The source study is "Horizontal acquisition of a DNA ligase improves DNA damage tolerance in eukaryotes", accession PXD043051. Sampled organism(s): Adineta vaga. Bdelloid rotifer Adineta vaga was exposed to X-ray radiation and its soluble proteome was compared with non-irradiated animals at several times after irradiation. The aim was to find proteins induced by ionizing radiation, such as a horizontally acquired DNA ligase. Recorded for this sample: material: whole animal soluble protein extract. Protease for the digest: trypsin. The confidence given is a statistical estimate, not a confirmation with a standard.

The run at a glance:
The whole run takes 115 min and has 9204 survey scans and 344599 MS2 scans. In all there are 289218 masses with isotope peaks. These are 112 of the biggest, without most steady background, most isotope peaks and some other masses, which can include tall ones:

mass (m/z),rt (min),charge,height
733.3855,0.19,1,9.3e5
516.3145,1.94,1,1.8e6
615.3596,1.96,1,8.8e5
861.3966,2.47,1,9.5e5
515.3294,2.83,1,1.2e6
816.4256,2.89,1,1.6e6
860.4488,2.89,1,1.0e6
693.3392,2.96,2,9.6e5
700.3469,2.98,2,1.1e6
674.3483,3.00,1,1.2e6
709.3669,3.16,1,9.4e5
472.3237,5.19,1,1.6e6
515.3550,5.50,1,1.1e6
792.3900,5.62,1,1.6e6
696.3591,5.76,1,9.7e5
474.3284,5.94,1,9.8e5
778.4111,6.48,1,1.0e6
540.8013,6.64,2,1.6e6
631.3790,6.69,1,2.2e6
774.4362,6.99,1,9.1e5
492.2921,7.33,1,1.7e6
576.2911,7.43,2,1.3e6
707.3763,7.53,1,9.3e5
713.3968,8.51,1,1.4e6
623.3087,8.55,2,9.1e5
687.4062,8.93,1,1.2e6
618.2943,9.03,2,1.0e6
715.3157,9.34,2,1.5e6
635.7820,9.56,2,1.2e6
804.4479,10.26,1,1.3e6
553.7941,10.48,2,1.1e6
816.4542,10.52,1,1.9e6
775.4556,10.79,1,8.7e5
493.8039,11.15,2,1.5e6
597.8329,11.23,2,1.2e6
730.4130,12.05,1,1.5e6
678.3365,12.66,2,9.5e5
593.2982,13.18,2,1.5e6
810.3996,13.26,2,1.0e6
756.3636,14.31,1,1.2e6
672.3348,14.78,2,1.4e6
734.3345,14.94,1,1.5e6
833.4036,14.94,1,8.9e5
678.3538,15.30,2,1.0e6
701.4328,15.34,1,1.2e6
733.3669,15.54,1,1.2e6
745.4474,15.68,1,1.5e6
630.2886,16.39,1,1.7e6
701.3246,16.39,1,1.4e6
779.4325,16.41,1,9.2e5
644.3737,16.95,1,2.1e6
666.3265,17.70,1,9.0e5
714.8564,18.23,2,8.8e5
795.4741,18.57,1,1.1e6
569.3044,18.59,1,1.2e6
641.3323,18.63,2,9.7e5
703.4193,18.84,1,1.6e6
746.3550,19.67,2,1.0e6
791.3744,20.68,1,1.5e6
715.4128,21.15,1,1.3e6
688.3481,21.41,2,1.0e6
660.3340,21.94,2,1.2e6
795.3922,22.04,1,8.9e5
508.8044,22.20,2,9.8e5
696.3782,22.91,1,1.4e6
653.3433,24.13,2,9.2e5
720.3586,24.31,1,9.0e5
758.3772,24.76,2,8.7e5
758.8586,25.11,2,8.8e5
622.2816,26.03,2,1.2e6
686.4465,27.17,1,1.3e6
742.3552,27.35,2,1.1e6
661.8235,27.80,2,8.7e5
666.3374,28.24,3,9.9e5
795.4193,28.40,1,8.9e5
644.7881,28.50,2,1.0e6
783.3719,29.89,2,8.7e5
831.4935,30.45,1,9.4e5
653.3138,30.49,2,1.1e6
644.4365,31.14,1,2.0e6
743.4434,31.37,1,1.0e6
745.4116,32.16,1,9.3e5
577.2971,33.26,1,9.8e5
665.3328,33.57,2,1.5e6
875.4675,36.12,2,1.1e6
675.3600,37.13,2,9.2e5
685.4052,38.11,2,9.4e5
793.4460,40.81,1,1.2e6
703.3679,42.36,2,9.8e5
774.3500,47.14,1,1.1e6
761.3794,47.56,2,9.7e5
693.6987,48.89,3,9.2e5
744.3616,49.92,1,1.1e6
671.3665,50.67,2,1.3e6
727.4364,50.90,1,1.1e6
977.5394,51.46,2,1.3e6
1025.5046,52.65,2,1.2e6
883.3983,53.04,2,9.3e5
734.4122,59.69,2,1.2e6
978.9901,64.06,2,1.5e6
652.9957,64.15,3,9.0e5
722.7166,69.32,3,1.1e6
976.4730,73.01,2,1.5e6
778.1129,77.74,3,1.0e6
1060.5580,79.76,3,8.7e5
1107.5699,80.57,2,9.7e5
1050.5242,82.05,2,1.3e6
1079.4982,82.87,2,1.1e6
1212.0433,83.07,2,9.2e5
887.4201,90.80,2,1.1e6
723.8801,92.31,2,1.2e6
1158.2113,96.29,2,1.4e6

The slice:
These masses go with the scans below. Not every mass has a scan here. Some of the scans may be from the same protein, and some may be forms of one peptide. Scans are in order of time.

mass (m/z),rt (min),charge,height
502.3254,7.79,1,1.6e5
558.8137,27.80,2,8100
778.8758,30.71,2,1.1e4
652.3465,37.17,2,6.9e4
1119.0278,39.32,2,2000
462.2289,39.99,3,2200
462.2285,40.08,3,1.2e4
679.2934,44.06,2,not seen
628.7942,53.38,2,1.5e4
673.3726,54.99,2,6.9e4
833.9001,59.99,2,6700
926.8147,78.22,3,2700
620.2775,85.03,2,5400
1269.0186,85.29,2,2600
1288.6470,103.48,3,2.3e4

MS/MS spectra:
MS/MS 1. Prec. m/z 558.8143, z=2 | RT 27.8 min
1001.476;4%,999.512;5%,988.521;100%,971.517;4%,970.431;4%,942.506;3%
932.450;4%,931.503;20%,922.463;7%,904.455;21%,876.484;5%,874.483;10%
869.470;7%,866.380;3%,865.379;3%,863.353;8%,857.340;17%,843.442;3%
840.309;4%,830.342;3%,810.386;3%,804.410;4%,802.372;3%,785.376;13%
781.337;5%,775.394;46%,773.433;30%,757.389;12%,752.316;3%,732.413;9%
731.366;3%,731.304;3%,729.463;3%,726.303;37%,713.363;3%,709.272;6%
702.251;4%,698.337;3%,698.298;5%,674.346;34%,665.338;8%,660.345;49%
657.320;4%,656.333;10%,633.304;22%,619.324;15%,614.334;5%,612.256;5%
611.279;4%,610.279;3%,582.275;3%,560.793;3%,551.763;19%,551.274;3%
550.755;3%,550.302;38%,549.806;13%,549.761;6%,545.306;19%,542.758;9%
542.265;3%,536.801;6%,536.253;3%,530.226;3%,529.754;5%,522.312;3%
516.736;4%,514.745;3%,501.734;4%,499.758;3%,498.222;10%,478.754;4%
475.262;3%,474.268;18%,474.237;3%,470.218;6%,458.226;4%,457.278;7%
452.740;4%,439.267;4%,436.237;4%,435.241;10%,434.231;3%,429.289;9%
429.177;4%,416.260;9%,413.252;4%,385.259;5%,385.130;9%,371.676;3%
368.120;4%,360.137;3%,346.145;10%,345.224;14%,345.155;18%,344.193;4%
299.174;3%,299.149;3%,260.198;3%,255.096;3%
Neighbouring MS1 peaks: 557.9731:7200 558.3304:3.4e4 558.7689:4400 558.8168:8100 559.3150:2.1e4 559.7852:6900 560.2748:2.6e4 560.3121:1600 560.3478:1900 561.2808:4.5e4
Best match: KGGTIWEAVR (99%)
Labelled peaks: {"344.193": "b4+", "345.224": "y3+", "439.267": "b5-H2O+", "457.278": "b5+", "474.268": "y4+", "549.806": "prec-H2O++", "550.302": "prec-NH3++", "660.345": "y5+", "773.433": "y6+", "843.442": "b8+", "874.483": "y7+", "931.503": "y8+", "942.506": "b9+", "988.521": "y9+"}

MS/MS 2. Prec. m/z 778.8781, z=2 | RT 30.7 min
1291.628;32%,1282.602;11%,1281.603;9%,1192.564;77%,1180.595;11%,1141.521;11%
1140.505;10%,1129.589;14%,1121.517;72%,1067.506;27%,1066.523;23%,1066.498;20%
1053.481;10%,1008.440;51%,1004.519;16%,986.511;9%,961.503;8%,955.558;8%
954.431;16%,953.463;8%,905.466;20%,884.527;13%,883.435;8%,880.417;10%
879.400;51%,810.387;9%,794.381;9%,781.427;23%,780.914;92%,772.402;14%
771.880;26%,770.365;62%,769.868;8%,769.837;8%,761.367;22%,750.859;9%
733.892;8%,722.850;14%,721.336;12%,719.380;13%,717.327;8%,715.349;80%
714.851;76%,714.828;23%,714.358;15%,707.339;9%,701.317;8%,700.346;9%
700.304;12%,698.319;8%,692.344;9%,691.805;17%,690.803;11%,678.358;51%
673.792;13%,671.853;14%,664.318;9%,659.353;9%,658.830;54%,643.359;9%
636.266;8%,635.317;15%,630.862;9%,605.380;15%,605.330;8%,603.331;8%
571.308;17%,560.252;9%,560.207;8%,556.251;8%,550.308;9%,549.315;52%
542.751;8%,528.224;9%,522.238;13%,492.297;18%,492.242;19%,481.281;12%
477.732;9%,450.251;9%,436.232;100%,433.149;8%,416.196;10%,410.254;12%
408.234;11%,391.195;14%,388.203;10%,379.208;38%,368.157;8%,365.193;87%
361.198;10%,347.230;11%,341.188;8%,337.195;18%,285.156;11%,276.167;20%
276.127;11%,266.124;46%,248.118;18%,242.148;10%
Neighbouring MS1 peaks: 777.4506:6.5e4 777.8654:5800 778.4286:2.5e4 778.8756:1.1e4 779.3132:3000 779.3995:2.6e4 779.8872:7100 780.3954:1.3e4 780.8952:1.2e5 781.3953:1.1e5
Best match: GAHVALEC[Carbamidomethyl]NLTDTR (99%)
Labelled peaks: {"248.118": "b3-H2O+", "266.124": "b3+", "276.167": "y2+", "365.193": "b4+", "391.195": "y3+", "408.234": "a5+", "436.232": "b5+", "492.242": "y4+", "549.315": "b6+", "605.330": "y5+", "678.358": "b7+", "714.851": "y12++", "715.349": "y12++ isotope", "769.868": "prec-H2O++", "770.365": "prec-NH3++", "879.400": "y7+", "1008.440": "y8+", "1121.517": "y9+", "1192.564": "y10+", "1281.603": "b12+", "1282.602": "b12+ isotope", "1291.628": "y11+"}
Probably mixed in: IQHILC[Carbamidomethyl]TGNLC[Carbamidomethyl]TK [z=2] - b2+ 242.148, b3+ 379.208, b5+ 605.380, y5+ 635.317, y6+ 692.344, y9+ 1066.498

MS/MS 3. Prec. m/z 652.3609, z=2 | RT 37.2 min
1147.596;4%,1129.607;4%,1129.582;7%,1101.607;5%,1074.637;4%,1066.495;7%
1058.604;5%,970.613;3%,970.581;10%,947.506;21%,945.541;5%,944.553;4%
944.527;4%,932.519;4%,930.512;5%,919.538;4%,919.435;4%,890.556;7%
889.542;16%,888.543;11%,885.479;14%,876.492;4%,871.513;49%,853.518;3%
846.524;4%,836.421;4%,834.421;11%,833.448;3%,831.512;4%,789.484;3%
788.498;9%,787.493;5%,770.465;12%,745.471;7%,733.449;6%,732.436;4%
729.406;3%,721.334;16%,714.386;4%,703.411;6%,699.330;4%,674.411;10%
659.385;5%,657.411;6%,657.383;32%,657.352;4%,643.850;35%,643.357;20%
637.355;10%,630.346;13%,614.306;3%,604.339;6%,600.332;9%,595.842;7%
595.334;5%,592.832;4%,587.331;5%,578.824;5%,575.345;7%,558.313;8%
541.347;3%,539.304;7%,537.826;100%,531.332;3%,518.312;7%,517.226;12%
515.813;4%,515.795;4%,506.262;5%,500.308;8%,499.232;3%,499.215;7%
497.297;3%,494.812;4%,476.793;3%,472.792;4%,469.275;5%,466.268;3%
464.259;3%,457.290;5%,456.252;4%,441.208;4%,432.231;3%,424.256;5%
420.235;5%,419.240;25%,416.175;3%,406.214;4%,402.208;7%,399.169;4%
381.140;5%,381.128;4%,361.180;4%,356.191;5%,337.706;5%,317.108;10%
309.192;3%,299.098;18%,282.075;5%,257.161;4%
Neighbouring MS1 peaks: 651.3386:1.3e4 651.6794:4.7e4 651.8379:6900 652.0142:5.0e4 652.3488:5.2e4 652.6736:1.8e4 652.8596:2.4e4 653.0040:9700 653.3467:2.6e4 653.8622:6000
Best match: NDSVTIVRPFR (99%)
Labelled peaks: {"299.098": "b3-H2O+", "317.108": "b3+", "337.706": "y5++", "402.208": "y3-NH3+", "416.175": "b4+", "419.240": "y3+", "499.215": "b5-H2O+", "517.226": "b5+", "537.826": "y9++", "558.313": "y4-NH3+", "575.345": "y4+", "595.334": "y10++", "643.357": "prec-H2O++", "643.850": "prec-NH3++", "657.383": "y5-NH3+", "674.411": "y5+", "770.465": "y6-NH3+", "787.493": "y6+", "871.513": "y7-NH3+", "885.479": "b8+", "888.543": "y7+", "970.581": "y8-NH3+", "1074.637": "y9+", "1101.607": "a10+", "1129.607": "b10+"}

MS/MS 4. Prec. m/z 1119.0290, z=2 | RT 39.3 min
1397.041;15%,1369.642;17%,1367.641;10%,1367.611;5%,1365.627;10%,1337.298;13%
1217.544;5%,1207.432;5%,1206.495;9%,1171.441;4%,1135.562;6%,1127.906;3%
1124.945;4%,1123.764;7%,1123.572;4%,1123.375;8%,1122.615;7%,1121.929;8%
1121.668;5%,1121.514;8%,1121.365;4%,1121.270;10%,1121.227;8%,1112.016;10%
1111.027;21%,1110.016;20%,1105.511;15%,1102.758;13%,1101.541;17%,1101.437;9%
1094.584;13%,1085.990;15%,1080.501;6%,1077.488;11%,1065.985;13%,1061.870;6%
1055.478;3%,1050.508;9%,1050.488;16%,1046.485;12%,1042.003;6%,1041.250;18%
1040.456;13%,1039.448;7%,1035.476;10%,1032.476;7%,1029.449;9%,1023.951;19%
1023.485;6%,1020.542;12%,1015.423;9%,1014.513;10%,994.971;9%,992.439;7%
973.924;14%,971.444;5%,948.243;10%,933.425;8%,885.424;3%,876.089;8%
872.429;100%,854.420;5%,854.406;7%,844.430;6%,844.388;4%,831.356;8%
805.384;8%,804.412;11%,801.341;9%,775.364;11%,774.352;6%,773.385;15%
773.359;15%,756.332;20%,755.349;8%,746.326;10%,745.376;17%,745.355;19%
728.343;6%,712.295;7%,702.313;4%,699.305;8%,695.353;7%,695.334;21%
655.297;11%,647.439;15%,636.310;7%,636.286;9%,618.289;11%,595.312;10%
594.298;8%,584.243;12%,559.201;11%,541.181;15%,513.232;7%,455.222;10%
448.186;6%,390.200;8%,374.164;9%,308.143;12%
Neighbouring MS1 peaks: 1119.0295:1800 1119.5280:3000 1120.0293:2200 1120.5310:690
Best match: no peptide assigned

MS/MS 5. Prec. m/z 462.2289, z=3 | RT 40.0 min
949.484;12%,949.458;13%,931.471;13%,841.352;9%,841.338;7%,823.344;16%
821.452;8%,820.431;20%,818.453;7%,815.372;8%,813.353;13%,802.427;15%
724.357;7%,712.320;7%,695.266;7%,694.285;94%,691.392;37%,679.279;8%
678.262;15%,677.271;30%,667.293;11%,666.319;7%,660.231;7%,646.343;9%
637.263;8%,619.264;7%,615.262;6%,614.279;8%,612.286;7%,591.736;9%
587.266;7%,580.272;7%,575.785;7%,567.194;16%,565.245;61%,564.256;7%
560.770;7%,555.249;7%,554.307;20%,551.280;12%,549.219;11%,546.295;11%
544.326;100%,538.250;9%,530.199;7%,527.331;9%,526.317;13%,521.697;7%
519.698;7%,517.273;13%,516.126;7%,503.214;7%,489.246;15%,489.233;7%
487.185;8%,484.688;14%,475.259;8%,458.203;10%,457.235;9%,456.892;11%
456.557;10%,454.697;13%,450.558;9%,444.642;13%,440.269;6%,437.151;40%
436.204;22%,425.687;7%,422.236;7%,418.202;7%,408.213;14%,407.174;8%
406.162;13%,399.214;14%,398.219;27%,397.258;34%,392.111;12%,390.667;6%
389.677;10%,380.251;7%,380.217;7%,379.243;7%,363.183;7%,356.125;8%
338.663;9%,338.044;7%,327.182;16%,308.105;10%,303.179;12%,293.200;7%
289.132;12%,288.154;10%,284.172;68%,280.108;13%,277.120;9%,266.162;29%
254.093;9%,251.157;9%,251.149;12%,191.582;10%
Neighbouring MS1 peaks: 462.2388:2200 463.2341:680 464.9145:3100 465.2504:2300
Best match: KC[Carbamidomethyl]FEEFFIHK (99%)
Labelled peaks: {"251.149": "int IH", "266.162": "y2-H2O+", "277.120": "int FE", "284.172": "y2+", "289.132": "b2+", "308.105": "int C[Carbamidomethyl]F", "379.243": "y3-H2O+", "397.258": "y3+", "398.219": "int FIH", "406.162": "int FEE", "408.213": "a3+", "436.204": "b3+", "437.151": "int C[Carbamidomethyl]FE", "456.557": "prec-NH3+++", "456.892": "prec-NH3+++ isotope", "526.317": "y4-H2O+", "544.326": "y4+", "565.245": "b4+", "677.271": "b5-NH3+", "691.392": "y5+", "694.285": "b5+", "802.427": "y6-H2O+", "820.431": "y6+", "823.344": "b6-H2O+", "841.352": "b6+", "931.471": "y7-H2O+", "949.484": "y7+"}

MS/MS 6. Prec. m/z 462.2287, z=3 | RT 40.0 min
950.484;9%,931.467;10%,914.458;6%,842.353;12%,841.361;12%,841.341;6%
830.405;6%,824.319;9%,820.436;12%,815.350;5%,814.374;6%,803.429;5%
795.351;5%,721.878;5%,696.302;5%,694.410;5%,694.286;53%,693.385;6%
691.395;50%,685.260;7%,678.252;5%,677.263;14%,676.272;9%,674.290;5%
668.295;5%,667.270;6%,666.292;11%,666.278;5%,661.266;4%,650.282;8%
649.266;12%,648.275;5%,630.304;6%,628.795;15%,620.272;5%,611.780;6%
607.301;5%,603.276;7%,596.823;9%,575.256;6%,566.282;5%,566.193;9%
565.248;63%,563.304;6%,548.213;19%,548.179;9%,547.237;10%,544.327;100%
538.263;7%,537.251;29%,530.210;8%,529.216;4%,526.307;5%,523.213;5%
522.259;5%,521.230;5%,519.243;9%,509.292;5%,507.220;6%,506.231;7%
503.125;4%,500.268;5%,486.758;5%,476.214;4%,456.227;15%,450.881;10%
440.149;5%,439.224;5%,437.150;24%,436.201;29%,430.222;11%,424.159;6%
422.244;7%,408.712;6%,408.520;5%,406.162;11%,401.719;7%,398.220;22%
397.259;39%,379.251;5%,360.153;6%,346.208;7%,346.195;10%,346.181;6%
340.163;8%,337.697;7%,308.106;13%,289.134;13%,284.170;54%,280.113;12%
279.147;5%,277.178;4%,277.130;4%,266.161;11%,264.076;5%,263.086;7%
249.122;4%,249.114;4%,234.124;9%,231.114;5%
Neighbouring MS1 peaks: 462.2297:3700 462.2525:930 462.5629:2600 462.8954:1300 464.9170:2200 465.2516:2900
Same precursor as scan 5 and at about the same time. The peaks in common include scan 5's b4+, b5+, b6+, y2+, y3+, y4+, y5+ and y6+.
Best match: KC[Carbamidomethyl]FEEFFIHK (99%)
Labelled peaks: {"266.161": "y2-H2O+", "280.113": "int C[Carbamidomethyl]F-CO", "284.170": "y2+", "289.134": "b2+", "308.106": "int C[Carbamidomethyl]F", "346.195": "y5++", "397.259": "y3+", "398.220": "int FIH", "401.719": "y6-H2O++", "406.162": "int FEE", "436.201": "b3+", "437.150": "int C[Carbamidomethyl]FE", "456.227": "prec-H2O+++", "537.251": "a4+", "544.327": "y4+", "547.237": "b4-H2O+", "548.213": "b4-NH3+", "565.248": "b4+", "566.193": "int C[Carbamidomethyl]FEE", "620.272": "y9-NH3++", "628.795": "y9++", "666.292": "a5+", "676.272": "b5-H2O+", "677.263": "b5-NH3+", "691.395": "y5+", "694.286": "b5+", "820.436": "y6+", "824.319": "b6-NH3+", "841.361": "b6+", "931.467": "y7-H2O+"}

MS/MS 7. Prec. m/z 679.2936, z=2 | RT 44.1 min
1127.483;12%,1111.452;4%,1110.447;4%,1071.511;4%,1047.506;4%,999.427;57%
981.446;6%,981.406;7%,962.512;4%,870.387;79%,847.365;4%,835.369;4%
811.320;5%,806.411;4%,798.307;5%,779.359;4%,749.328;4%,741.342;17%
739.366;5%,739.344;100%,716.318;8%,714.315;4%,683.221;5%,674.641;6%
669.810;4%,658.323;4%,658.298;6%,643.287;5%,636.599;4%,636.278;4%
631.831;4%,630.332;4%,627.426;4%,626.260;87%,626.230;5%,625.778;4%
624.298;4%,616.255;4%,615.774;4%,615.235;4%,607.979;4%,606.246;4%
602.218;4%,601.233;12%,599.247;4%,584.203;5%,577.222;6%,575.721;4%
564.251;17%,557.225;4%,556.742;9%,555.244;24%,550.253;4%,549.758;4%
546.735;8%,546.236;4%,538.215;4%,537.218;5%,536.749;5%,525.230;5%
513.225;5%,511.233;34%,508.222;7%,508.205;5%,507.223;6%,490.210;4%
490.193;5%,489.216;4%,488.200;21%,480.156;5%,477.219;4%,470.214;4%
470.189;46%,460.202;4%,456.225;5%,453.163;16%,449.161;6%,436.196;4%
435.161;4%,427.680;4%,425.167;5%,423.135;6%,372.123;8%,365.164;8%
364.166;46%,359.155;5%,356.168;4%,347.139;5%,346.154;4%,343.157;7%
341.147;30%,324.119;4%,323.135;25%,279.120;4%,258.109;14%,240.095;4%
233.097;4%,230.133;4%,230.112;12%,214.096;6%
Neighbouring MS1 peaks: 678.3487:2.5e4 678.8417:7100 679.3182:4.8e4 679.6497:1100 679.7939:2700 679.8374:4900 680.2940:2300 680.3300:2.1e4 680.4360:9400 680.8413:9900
Best match: ETQEMLDFC[Carbamidomethyl]GK (99%)
Labelled peaks: {"230.112": "int TQ", "258.109": "int QE", "341.147": "b3-H2O+", "346.154": "y3-H2O+", "347.139": "y3-NH3+", "359.155": "b3+", "364.166": "y3+", "423.135": "int DFC[Carbamidomethyl]", "460.202": "a4+", "470.189": "b4-H2O+", "480.156": "int DFC[Carbamidomethyl]G", "488.200": "b4+", "490.193": "int TQEM", "507.223": "int MLDF", "511.233": "y4+", "555.244": "y9-H2O++", "564.251": "y9++", "601.233": "b5-H2O+", "602.218": "b5-NH3+", "626.260": "y5+", "714.315": "b6-H2O+", "739.344": "y6+", "870.387": "y7+", "981.406": "y8-H2O+", "999.427": "y8+", "1110.447": "y9-NH3+", "1111.452": "y9-NH3+ isotope", "1127.483": "y9+"}

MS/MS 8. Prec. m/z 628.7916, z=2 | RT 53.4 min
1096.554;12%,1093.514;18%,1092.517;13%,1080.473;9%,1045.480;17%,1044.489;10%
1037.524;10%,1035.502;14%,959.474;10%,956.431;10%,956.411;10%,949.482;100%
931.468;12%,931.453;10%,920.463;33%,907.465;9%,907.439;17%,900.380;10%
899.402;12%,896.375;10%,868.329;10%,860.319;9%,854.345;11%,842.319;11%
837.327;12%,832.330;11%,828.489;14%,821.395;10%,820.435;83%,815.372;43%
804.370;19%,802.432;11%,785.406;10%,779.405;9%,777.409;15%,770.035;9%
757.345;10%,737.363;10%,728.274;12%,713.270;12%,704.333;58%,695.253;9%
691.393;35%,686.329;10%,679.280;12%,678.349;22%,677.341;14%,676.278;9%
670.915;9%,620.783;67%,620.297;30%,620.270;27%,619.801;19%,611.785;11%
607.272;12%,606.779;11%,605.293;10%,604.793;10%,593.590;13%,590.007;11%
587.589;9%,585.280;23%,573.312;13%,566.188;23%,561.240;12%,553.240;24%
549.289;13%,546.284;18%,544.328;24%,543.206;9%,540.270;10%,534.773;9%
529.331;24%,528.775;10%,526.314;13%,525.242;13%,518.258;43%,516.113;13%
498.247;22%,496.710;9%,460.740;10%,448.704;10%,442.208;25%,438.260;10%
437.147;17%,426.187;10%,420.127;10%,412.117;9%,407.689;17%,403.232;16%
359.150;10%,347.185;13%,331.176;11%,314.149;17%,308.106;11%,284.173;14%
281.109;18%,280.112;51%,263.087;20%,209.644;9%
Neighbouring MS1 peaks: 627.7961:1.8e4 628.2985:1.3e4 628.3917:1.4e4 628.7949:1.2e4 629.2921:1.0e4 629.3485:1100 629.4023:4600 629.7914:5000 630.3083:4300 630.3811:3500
Against scan 6, the neutral mass is about 128.10 Da lighter. Shared peaks include that scan's y2+, y4+, y5+ and y6+. Moved by the same mass: scan 6's b3+ to 308.106 (b2+ here), b4+ to 437.147 (b3+ here), b5+ to 566.188 (b4+ here), b6+ to 713.270 (b5+ here).
Best match: C[Carbamidomethyl]FEEFFIHK (99%)
Labelled peaks: {"280.112": "a2+", "284.173": "y2+", "308.106": "b2+", "437.147": "b3+", "526.314": "y4-H2O+", "540.270": "y8-NH3++", "544.328": "y4+", "566.188": "b4+", "620.270": "prec-NH3++", "691.393": "y5+", "695.253": "b5-H2O+", "713.270": "b5+", "802.432": "y6-H2O+", "820.435": "y6+", "832.330": "a6+", "842.319": "b6-H2O+", "860.319": "b6+", "931.468": "y7-H2O+", "949.482": "y7+", "1096.554": "y8+"}

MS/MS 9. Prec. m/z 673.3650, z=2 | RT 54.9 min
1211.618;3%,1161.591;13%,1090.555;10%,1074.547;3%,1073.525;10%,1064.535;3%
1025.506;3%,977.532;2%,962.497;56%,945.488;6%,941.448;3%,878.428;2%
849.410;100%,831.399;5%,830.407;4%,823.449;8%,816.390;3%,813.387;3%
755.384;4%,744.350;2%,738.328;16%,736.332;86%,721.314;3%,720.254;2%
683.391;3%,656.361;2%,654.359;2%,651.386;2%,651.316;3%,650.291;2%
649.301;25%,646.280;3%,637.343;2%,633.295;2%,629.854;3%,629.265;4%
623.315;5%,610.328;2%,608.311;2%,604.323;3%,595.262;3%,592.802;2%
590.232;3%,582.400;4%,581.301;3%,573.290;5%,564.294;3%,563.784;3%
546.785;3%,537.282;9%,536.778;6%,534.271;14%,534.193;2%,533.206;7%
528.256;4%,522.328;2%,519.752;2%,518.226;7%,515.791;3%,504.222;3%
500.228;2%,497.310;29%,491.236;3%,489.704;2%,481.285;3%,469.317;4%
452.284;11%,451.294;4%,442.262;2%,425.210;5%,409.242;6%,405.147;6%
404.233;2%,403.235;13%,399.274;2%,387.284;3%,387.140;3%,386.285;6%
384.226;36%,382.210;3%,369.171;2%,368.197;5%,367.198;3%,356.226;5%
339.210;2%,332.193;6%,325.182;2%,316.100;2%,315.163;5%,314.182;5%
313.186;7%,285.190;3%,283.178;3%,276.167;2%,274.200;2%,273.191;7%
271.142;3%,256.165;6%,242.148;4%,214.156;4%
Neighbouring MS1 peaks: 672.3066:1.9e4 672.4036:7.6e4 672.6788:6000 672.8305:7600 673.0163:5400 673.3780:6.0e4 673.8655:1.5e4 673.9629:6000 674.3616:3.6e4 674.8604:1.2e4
Best match: LAAQILSDMAQGK (99%)
Labelled peaks: {"214.156": "int QI-CO", "242.148": "int QI", "256.165": "b3+", "271.142": "int AAQ", "313.186": "int AQI", "314.182": "y3-H2O+", "315.163": "y3-NH3+", "332.193": "y3+", "356.226": "a4+", "367.198": "b4-NH3+", "384.226": "b4+", "403.235": "y4+", "405.147": "int SDMA", "425.210": "y8++", "469.317": "a5+", "497.310": "b5+", "534.271": "y5+", "536.778": "y10-H2O++", "581.301": "y11++", "608.311": "y12-NH3++", "649.301": "y6+", "736.332": "y7+", "831.399": "y8-H2O+", "849.410": "y8+", "962.497": "y9+", "1073.525": "y10-NH3+", "1090.555": "y10+", "1161.591": "y11+"}

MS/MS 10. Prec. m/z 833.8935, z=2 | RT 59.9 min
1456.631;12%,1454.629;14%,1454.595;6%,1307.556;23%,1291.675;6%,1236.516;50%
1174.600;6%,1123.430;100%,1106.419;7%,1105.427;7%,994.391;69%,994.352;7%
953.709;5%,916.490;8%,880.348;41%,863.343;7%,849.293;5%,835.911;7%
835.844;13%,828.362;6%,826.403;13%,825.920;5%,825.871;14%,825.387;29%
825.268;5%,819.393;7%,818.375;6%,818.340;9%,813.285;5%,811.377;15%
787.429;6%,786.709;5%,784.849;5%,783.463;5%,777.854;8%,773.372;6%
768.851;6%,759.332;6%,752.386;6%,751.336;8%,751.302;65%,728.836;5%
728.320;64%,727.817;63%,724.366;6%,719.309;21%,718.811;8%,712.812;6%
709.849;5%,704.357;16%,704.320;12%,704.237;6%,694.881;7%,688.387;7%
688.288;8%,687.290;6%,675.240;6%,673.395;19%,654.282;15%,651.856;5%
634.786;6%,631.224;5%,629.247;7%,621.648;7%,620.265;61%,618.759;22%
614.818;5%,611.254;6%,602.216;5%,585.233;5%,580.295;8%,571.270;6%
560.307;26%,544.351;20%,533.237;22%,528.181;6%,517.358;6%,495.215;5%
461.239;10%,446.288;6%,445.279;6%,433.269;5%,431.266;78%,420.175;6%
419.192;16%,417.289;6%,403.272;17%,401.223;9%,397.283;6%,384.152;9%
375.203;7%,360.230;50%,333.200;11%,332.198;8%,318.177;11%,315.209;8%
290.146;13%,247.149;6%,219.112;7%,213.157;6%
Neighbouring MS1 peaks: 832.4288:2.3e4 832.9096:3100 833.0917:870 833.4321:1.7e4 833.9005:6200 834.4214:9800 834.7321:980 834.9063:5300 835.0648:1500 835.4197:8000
Best match: IVFAIENEMSNEDR (99%)
Labelled peaks: {"213.157": "b2+", "219.112": "int FA", "290.146": "y2+", "332.198": "int FAI", "360.230": "b3+", "403.272": "a4+", "419.192": "y3+", "431.266": "b4+", "461.239": "int FAIE", "533.237": "y4+", "544.351": "b5+", "618.759": "y10++", "620.265": "y5+", "654.282": "y11++", "673.395": "b6+", "718.811": "y12-H2O++", "719.309": "y12-NH3++", "727.817": "y12++", "728.320": "y12++ isotope", "751.302": "y6+", "787.429": "b7+", "825.387": "prec-NH3++", "880.348": "y7+", "916.490": "b8+", "994.391": "y8+", "1105.427": "y9-H2O+", "1106.419": "y9-NH3+", "1123.430": "y9+", "1236.516": "y10+", "1307.556": "y11+", "1454.629": "y12+"}

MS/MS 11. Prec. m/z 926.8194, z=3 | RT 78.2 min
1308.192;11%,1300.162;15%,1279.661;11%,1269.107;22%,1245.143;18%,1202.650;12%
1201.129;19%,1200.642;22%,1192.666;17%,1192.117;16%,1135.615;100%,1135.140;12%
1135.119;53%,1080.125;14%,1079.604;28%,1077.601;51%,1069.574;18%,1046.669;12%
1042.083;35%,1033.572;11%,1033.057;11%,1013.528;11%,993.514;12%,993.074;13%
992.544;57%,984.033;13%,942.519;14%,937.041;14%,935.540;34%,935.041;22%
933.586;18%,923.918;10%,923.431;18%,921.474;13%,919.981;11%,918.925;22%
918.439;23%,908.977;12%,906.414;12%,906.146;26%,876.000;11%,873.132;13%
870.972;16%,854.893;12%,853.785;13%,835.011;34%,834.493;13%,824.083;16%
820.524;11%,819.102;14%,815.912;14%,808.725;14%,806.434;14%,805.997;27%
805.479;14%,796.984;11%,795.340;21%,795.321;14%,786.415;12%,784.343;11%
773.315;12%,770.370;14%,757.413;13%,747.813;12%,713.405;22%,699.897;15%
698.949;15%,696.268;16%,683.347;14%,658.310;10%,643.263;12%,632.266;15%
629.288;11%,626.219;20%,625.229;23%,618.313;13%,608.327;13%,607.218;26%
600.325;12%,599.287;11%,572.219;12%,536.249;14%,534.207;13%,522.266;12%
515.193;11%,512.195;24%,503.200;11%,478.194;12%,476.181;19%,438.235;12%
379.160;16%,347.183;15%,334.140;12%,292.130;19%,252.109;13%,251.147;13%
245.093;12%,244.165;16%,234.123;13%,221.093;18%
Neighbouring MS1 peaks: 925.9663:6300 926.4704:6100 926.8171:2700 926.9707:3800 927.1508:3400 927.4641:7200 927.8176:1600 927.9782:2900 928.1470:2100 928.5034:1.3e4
Best match: YGASMDAVDSNGNTVLHLLVIHNLPK (99%)
Labelled peaks: {"221.093": "b2+", "244.165": "y2+", "292.130": "b3+", "379.160": "b4+", "607.218": "b6-H2O+", "625.229": "b6+", "696.268": "b7+", "795.340": "b8+", "796.984": "y14-H2O++", "805.997": "y14++", "834.493": "y15++", "923.431": "b18++", "933.586": "y8+", "935.041": "y17++", "935.540": "y17++ isotope", "984.033": "y18-NH3++", "992.544": "y18++", "1033.572": "y19-NH3++", "1042.083": "y19++", "1046.669": "y9+", "1077.601": "y20++", "1135.119": "y21++", "1135.615": "y21++ isotope", "1192.117": "y22-NH3++", "1200.642": "y22++", "1279.661": "y24++", "1308.192": "y25++"}

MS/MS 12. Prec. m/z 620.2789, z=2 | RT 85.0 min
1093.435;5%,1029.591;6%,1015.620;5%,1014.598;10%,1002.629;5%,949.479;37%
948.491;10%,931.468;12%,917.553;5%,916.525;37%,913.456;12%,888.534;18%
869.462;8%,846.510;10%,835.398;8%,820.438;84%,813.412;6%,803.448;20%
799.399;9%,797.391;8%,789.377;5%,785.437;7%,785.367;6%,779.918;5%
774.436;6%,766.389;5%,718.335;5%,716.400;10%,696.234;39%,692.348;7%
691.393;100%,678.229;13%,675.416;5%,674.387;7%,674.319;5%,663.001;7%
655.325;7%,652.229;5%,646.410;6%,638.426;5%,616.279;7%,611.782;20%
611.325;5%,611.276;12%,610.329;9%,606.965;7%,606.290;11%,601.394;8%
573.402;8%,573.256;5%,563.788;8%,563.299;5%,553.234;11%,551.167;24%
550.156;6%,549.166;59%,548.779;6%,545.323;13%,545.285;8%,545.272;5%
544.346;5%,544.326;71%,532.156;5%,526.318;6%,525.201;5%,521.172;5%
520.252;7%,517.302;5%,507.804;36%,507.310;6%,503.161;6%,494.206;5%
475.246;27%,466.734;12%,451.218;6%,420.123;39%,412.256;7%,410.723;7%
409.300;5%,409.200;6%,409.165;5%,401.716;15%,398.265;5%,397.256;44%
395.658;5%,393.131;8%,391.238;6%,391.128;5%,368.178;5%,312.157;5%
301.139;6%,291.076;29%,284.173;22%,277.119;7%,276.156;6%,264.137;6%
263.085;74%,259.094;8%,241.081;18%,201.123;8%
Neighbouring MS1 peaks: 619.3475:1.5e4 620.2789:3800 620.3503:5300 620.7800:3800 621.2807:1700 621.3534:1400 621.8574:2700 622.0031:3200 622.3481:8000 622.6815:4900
Relative to scan 8, this peptide measures about 17.03 Da lighter. Shared peaks include that scan's y2+, y4+, y5+, y6+ and y7+. Shifted by that mass: that scan's b2+ to 291.076, b3+ to 420.123, b4+ to 549.166, b5+ to 696.234.
Best match: C[Pyro-carbamidomethyl]FEEFFIHK (90%)
Labelled peaks: {"241.081": "int EE-H2O", "259.094": "int EE", "263.085": "a2+", "277.119": "int FE", "284.173": "y2+", "291.076": "b2+", "397.256": "y3+", "401.716": "y6-H2O++", "410.723": "y6++", "420.123": "b3+", "466.734": "y7-NH3++", "475.246": "y7++", "521.172": "a4+", "526.318": "y4-H2O+", "544.326": "y4+", "545.285": "int FFIH", "548.779": "y8++", "549.166": "b4+", "553.234": "int FEEF", "611.276": "prec-H2O++", "678.229": "b5-H2O+", "691.393": "y5+", "696.234": "b5+", "820.438": "y6+", "931.468": "y7-H2O+", "949.479": "y7+", "1093.435": "b8+"}

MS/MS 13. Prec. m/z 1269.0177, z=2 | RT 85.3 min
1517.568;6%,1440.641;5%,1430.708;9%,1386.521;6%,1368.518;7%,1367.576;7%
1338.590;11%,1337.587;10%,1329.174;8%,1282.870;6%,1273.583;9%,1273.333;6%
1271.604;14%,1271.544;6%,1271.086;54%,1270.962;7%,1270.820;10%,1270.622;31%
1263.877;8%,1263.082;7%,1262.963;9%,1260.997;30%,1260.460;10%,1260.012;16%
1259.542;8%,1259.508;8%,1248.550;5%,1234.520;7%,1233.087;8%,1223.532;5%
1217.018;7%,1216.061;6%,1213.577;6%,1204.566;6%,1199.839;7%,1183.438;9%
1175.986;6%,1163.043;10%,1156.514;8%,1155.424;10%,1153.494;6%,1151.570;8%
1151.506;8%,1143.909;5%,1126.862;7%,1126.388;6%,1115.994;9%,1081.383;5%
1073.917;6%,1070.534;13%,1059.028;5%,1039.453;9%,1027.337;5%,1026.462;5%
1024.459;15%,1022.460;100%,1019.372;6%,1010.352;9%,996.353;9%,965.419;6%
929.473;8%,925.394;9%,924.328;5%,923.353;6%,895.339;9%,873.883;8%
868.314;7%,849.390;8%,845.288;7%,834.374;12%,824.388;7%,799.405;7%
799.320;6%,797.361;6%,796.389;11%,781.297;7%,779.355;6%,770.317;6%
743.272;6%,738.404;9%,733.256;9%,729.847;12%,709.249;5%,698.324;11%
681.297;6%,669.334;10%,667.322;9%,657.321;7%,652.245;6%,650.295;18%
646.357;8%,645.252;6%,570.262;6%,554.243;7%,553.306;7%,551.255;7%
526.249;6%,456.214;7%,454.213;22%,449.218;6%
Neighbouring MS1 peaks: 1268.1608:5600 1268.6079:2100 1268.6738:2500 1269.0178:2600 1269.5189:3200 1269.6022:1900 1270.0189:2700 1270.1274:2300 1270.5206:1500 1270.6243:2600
Best match: WFGYDEDDATWEPEENVFC[Carbamidomethyl]K (90%)
Labelled peaks: {"454.213": "y3+", "526.249": "a4+", "554.243": "b4+", "650.295": "y5-NH3+", "667.322": "y5+", "895.339": "b7-H2O+", "925.394": "y7+", "1010.352": "b8-H2O+", "1022.460": "y8+", "1073.917": "y17++", "1081.383": "b9-H2O+", "1151.506": "y9+", "1175.986": "y19++", "1260.012": "prec-H2O++", "1337.587": "y10+", "1338.590": "y10+ isotope", "1368.518": "b11-H2O+", "1386.521": "b11+"}

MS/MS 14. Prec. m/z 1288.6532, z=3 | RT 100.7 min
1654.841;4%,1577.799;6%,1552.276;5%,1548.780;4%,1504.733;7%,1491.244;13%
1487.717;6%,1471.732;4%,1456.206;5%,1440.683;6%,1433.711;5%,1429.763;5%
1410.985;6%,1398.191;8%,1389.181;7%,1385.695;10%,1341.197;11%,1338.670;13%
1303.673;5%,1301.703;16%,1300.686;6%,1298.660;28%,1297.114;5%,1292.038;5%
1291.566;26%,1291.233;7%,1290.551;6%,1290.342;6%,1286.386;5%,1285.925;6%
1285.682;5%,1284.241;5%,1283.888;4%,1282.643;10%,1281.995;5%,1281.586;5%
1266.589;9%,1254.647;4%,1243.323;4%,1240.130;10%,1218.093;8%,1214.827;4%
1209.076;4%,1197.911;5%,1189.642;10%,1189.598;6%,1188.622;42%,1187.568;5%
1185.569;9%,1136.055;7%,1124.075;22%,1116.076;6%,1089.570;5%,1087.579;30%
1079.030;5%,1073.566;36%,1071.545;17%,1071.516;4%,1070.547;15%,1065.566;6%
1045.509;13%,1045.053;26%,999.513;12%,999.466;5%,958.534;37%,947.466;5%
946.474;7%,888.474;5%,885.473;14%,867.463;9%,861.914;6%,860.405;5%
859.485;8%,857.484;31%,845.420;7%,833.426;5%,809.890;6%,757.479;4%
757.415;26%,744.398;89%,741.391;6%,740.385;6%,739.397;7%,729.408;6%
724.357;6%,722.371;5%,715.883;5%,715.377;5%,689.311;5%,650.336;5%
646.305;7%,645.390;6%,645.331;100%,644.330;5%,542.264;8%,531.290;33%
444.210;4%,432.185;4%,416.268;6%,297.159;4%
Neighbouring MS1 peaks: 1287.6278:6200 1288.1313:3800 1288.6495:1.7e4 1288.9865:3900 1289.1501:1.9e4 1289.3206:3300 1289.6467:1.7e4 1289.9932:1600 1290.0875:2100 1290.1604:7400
Best match: LNSIESLQNADISTMTGPQSSIFQLTETLVNDLQR (99%)
Labelled peaks: {"297.159": "b3-H2O+", "416.268": "y3+", "444.210": "int NSIE", "531.290": "y4+", "644.330": "b6+", "645.331": "y5+", "715.377": "y12++", "715.883": "y12++ isotope", "739.397": "b7-H2O+", "740.385": "b7-NH3+", "744.398": "y6+", "757.415": "b7+", "857.484": "y7+", "867.463": "b8-H2O+", "885.473": "b8+", "958.534": "y8+", "999.513": "b9+", "1045.053": "y18++", "1070.547": "b10+", "1071.545": "b10+ isotope", "1073.566": "y19++", "1087.579": "y9+", "1124.075": "y20++", "1185.569": "b11+", "1188.622": "y10+", "1189.598": "y21++", "1240.130": "y22++", "1282.643": "prec-H2O+++", "1298.660": "b12+", "1301.703": "y11+", "1385.695": "b13+", "1389.181": "y25-NH3++", "1429.763": "y12+"}

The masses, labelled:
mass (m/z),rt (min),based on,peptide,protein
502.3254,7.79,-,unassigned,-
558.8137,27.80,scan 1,KGGTIWEAVR,Ion transport domain-containing protein (A0A813MEI5)
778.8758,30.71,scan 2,GAHVALEC[Carbamidomethyl]NLTDTR,Cytoplasmic tRNA 2-thiolation protein 2 (A0A813VDA7)
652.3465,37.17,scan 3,NDSVTIVRPFR,Cytoplasmic tRNA 2-thiolation protein 2 (A0A813VDA7)
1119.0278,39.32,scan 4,unassigned,-
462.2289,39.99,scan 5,KC[Carbamidomethyl]FEEFFIHK,Cytoplasmic tRNA 2-thiolation protein 2 (A0A813VDA7)
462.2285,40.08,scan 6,KC[Carbamidomethyl]FEEFFIHK,Cytoplasmic tRNA 2-thiolation protein 2 (A0A813VDA7)
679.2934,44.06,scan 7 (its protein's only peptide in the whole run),ETQEMLDFC[Carbamidomethyl]GK,Antistasin-like domain-containing protein (A0A814ZHG1) (rests on one peptide)
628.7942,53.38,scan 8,C[Carbamidomethyl]FEEFFIHK,Cytoplasmic tRNA 2-thiolation protein 2 (A0A813VDA7)
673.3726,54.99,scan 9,LAAQILSDMAQGK,Cytoplasmic tRNA 2-thiolation protein 2 (A0A813VDA7)
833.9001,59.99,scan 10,IVFAIENEMSNEDR,Ion transport domain-containing protein (A0A813MEI5)
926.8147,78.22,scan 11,YGASMDAVDSNGNTVLHLLVIHNLPK,Ion transport domain-containing protein (A0A813MEI5)
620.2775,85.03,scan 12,C[Pyro-carbamidomethyl]FEEFFIHK,Cytoplasmic tRNA 2-thiolation protein 2 (A0A813VDA7)
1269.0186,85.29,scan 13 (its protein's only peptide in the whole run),WFGYDEDDATWEPEENVFC[Carbamidomethyl]K,Chromo domain-containing protein (A0A814XB57) (rests on one peptide)
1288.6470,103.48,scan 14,LNSIESLQNADISTMTGPQSSIFQLTETLVNDLQR,Cytoplasmic tRNA 2-thiolation protein 2 (A0A813VDA7)

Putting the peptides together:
- Scans 1, 10 and 11: 3 peptides of Ion transport domain-containing protein (EDS130_LOCUS195, A0A813MEI5, Adineta ricciae). These scans cover residues 54-63, 202-227 and 623-636 of its 682 residues.
- Scans 2, 3, 5, 6, 8, 9, 12 and 14: 6 peptides of Cytoplasmic tRNA 2-thiolation protein 2 (EDS130_LOCUS6594, A0A813VDA7, Adineta ricciae). These scans cover residues 49-58, 203-240 and 253-287 of its 373 residues.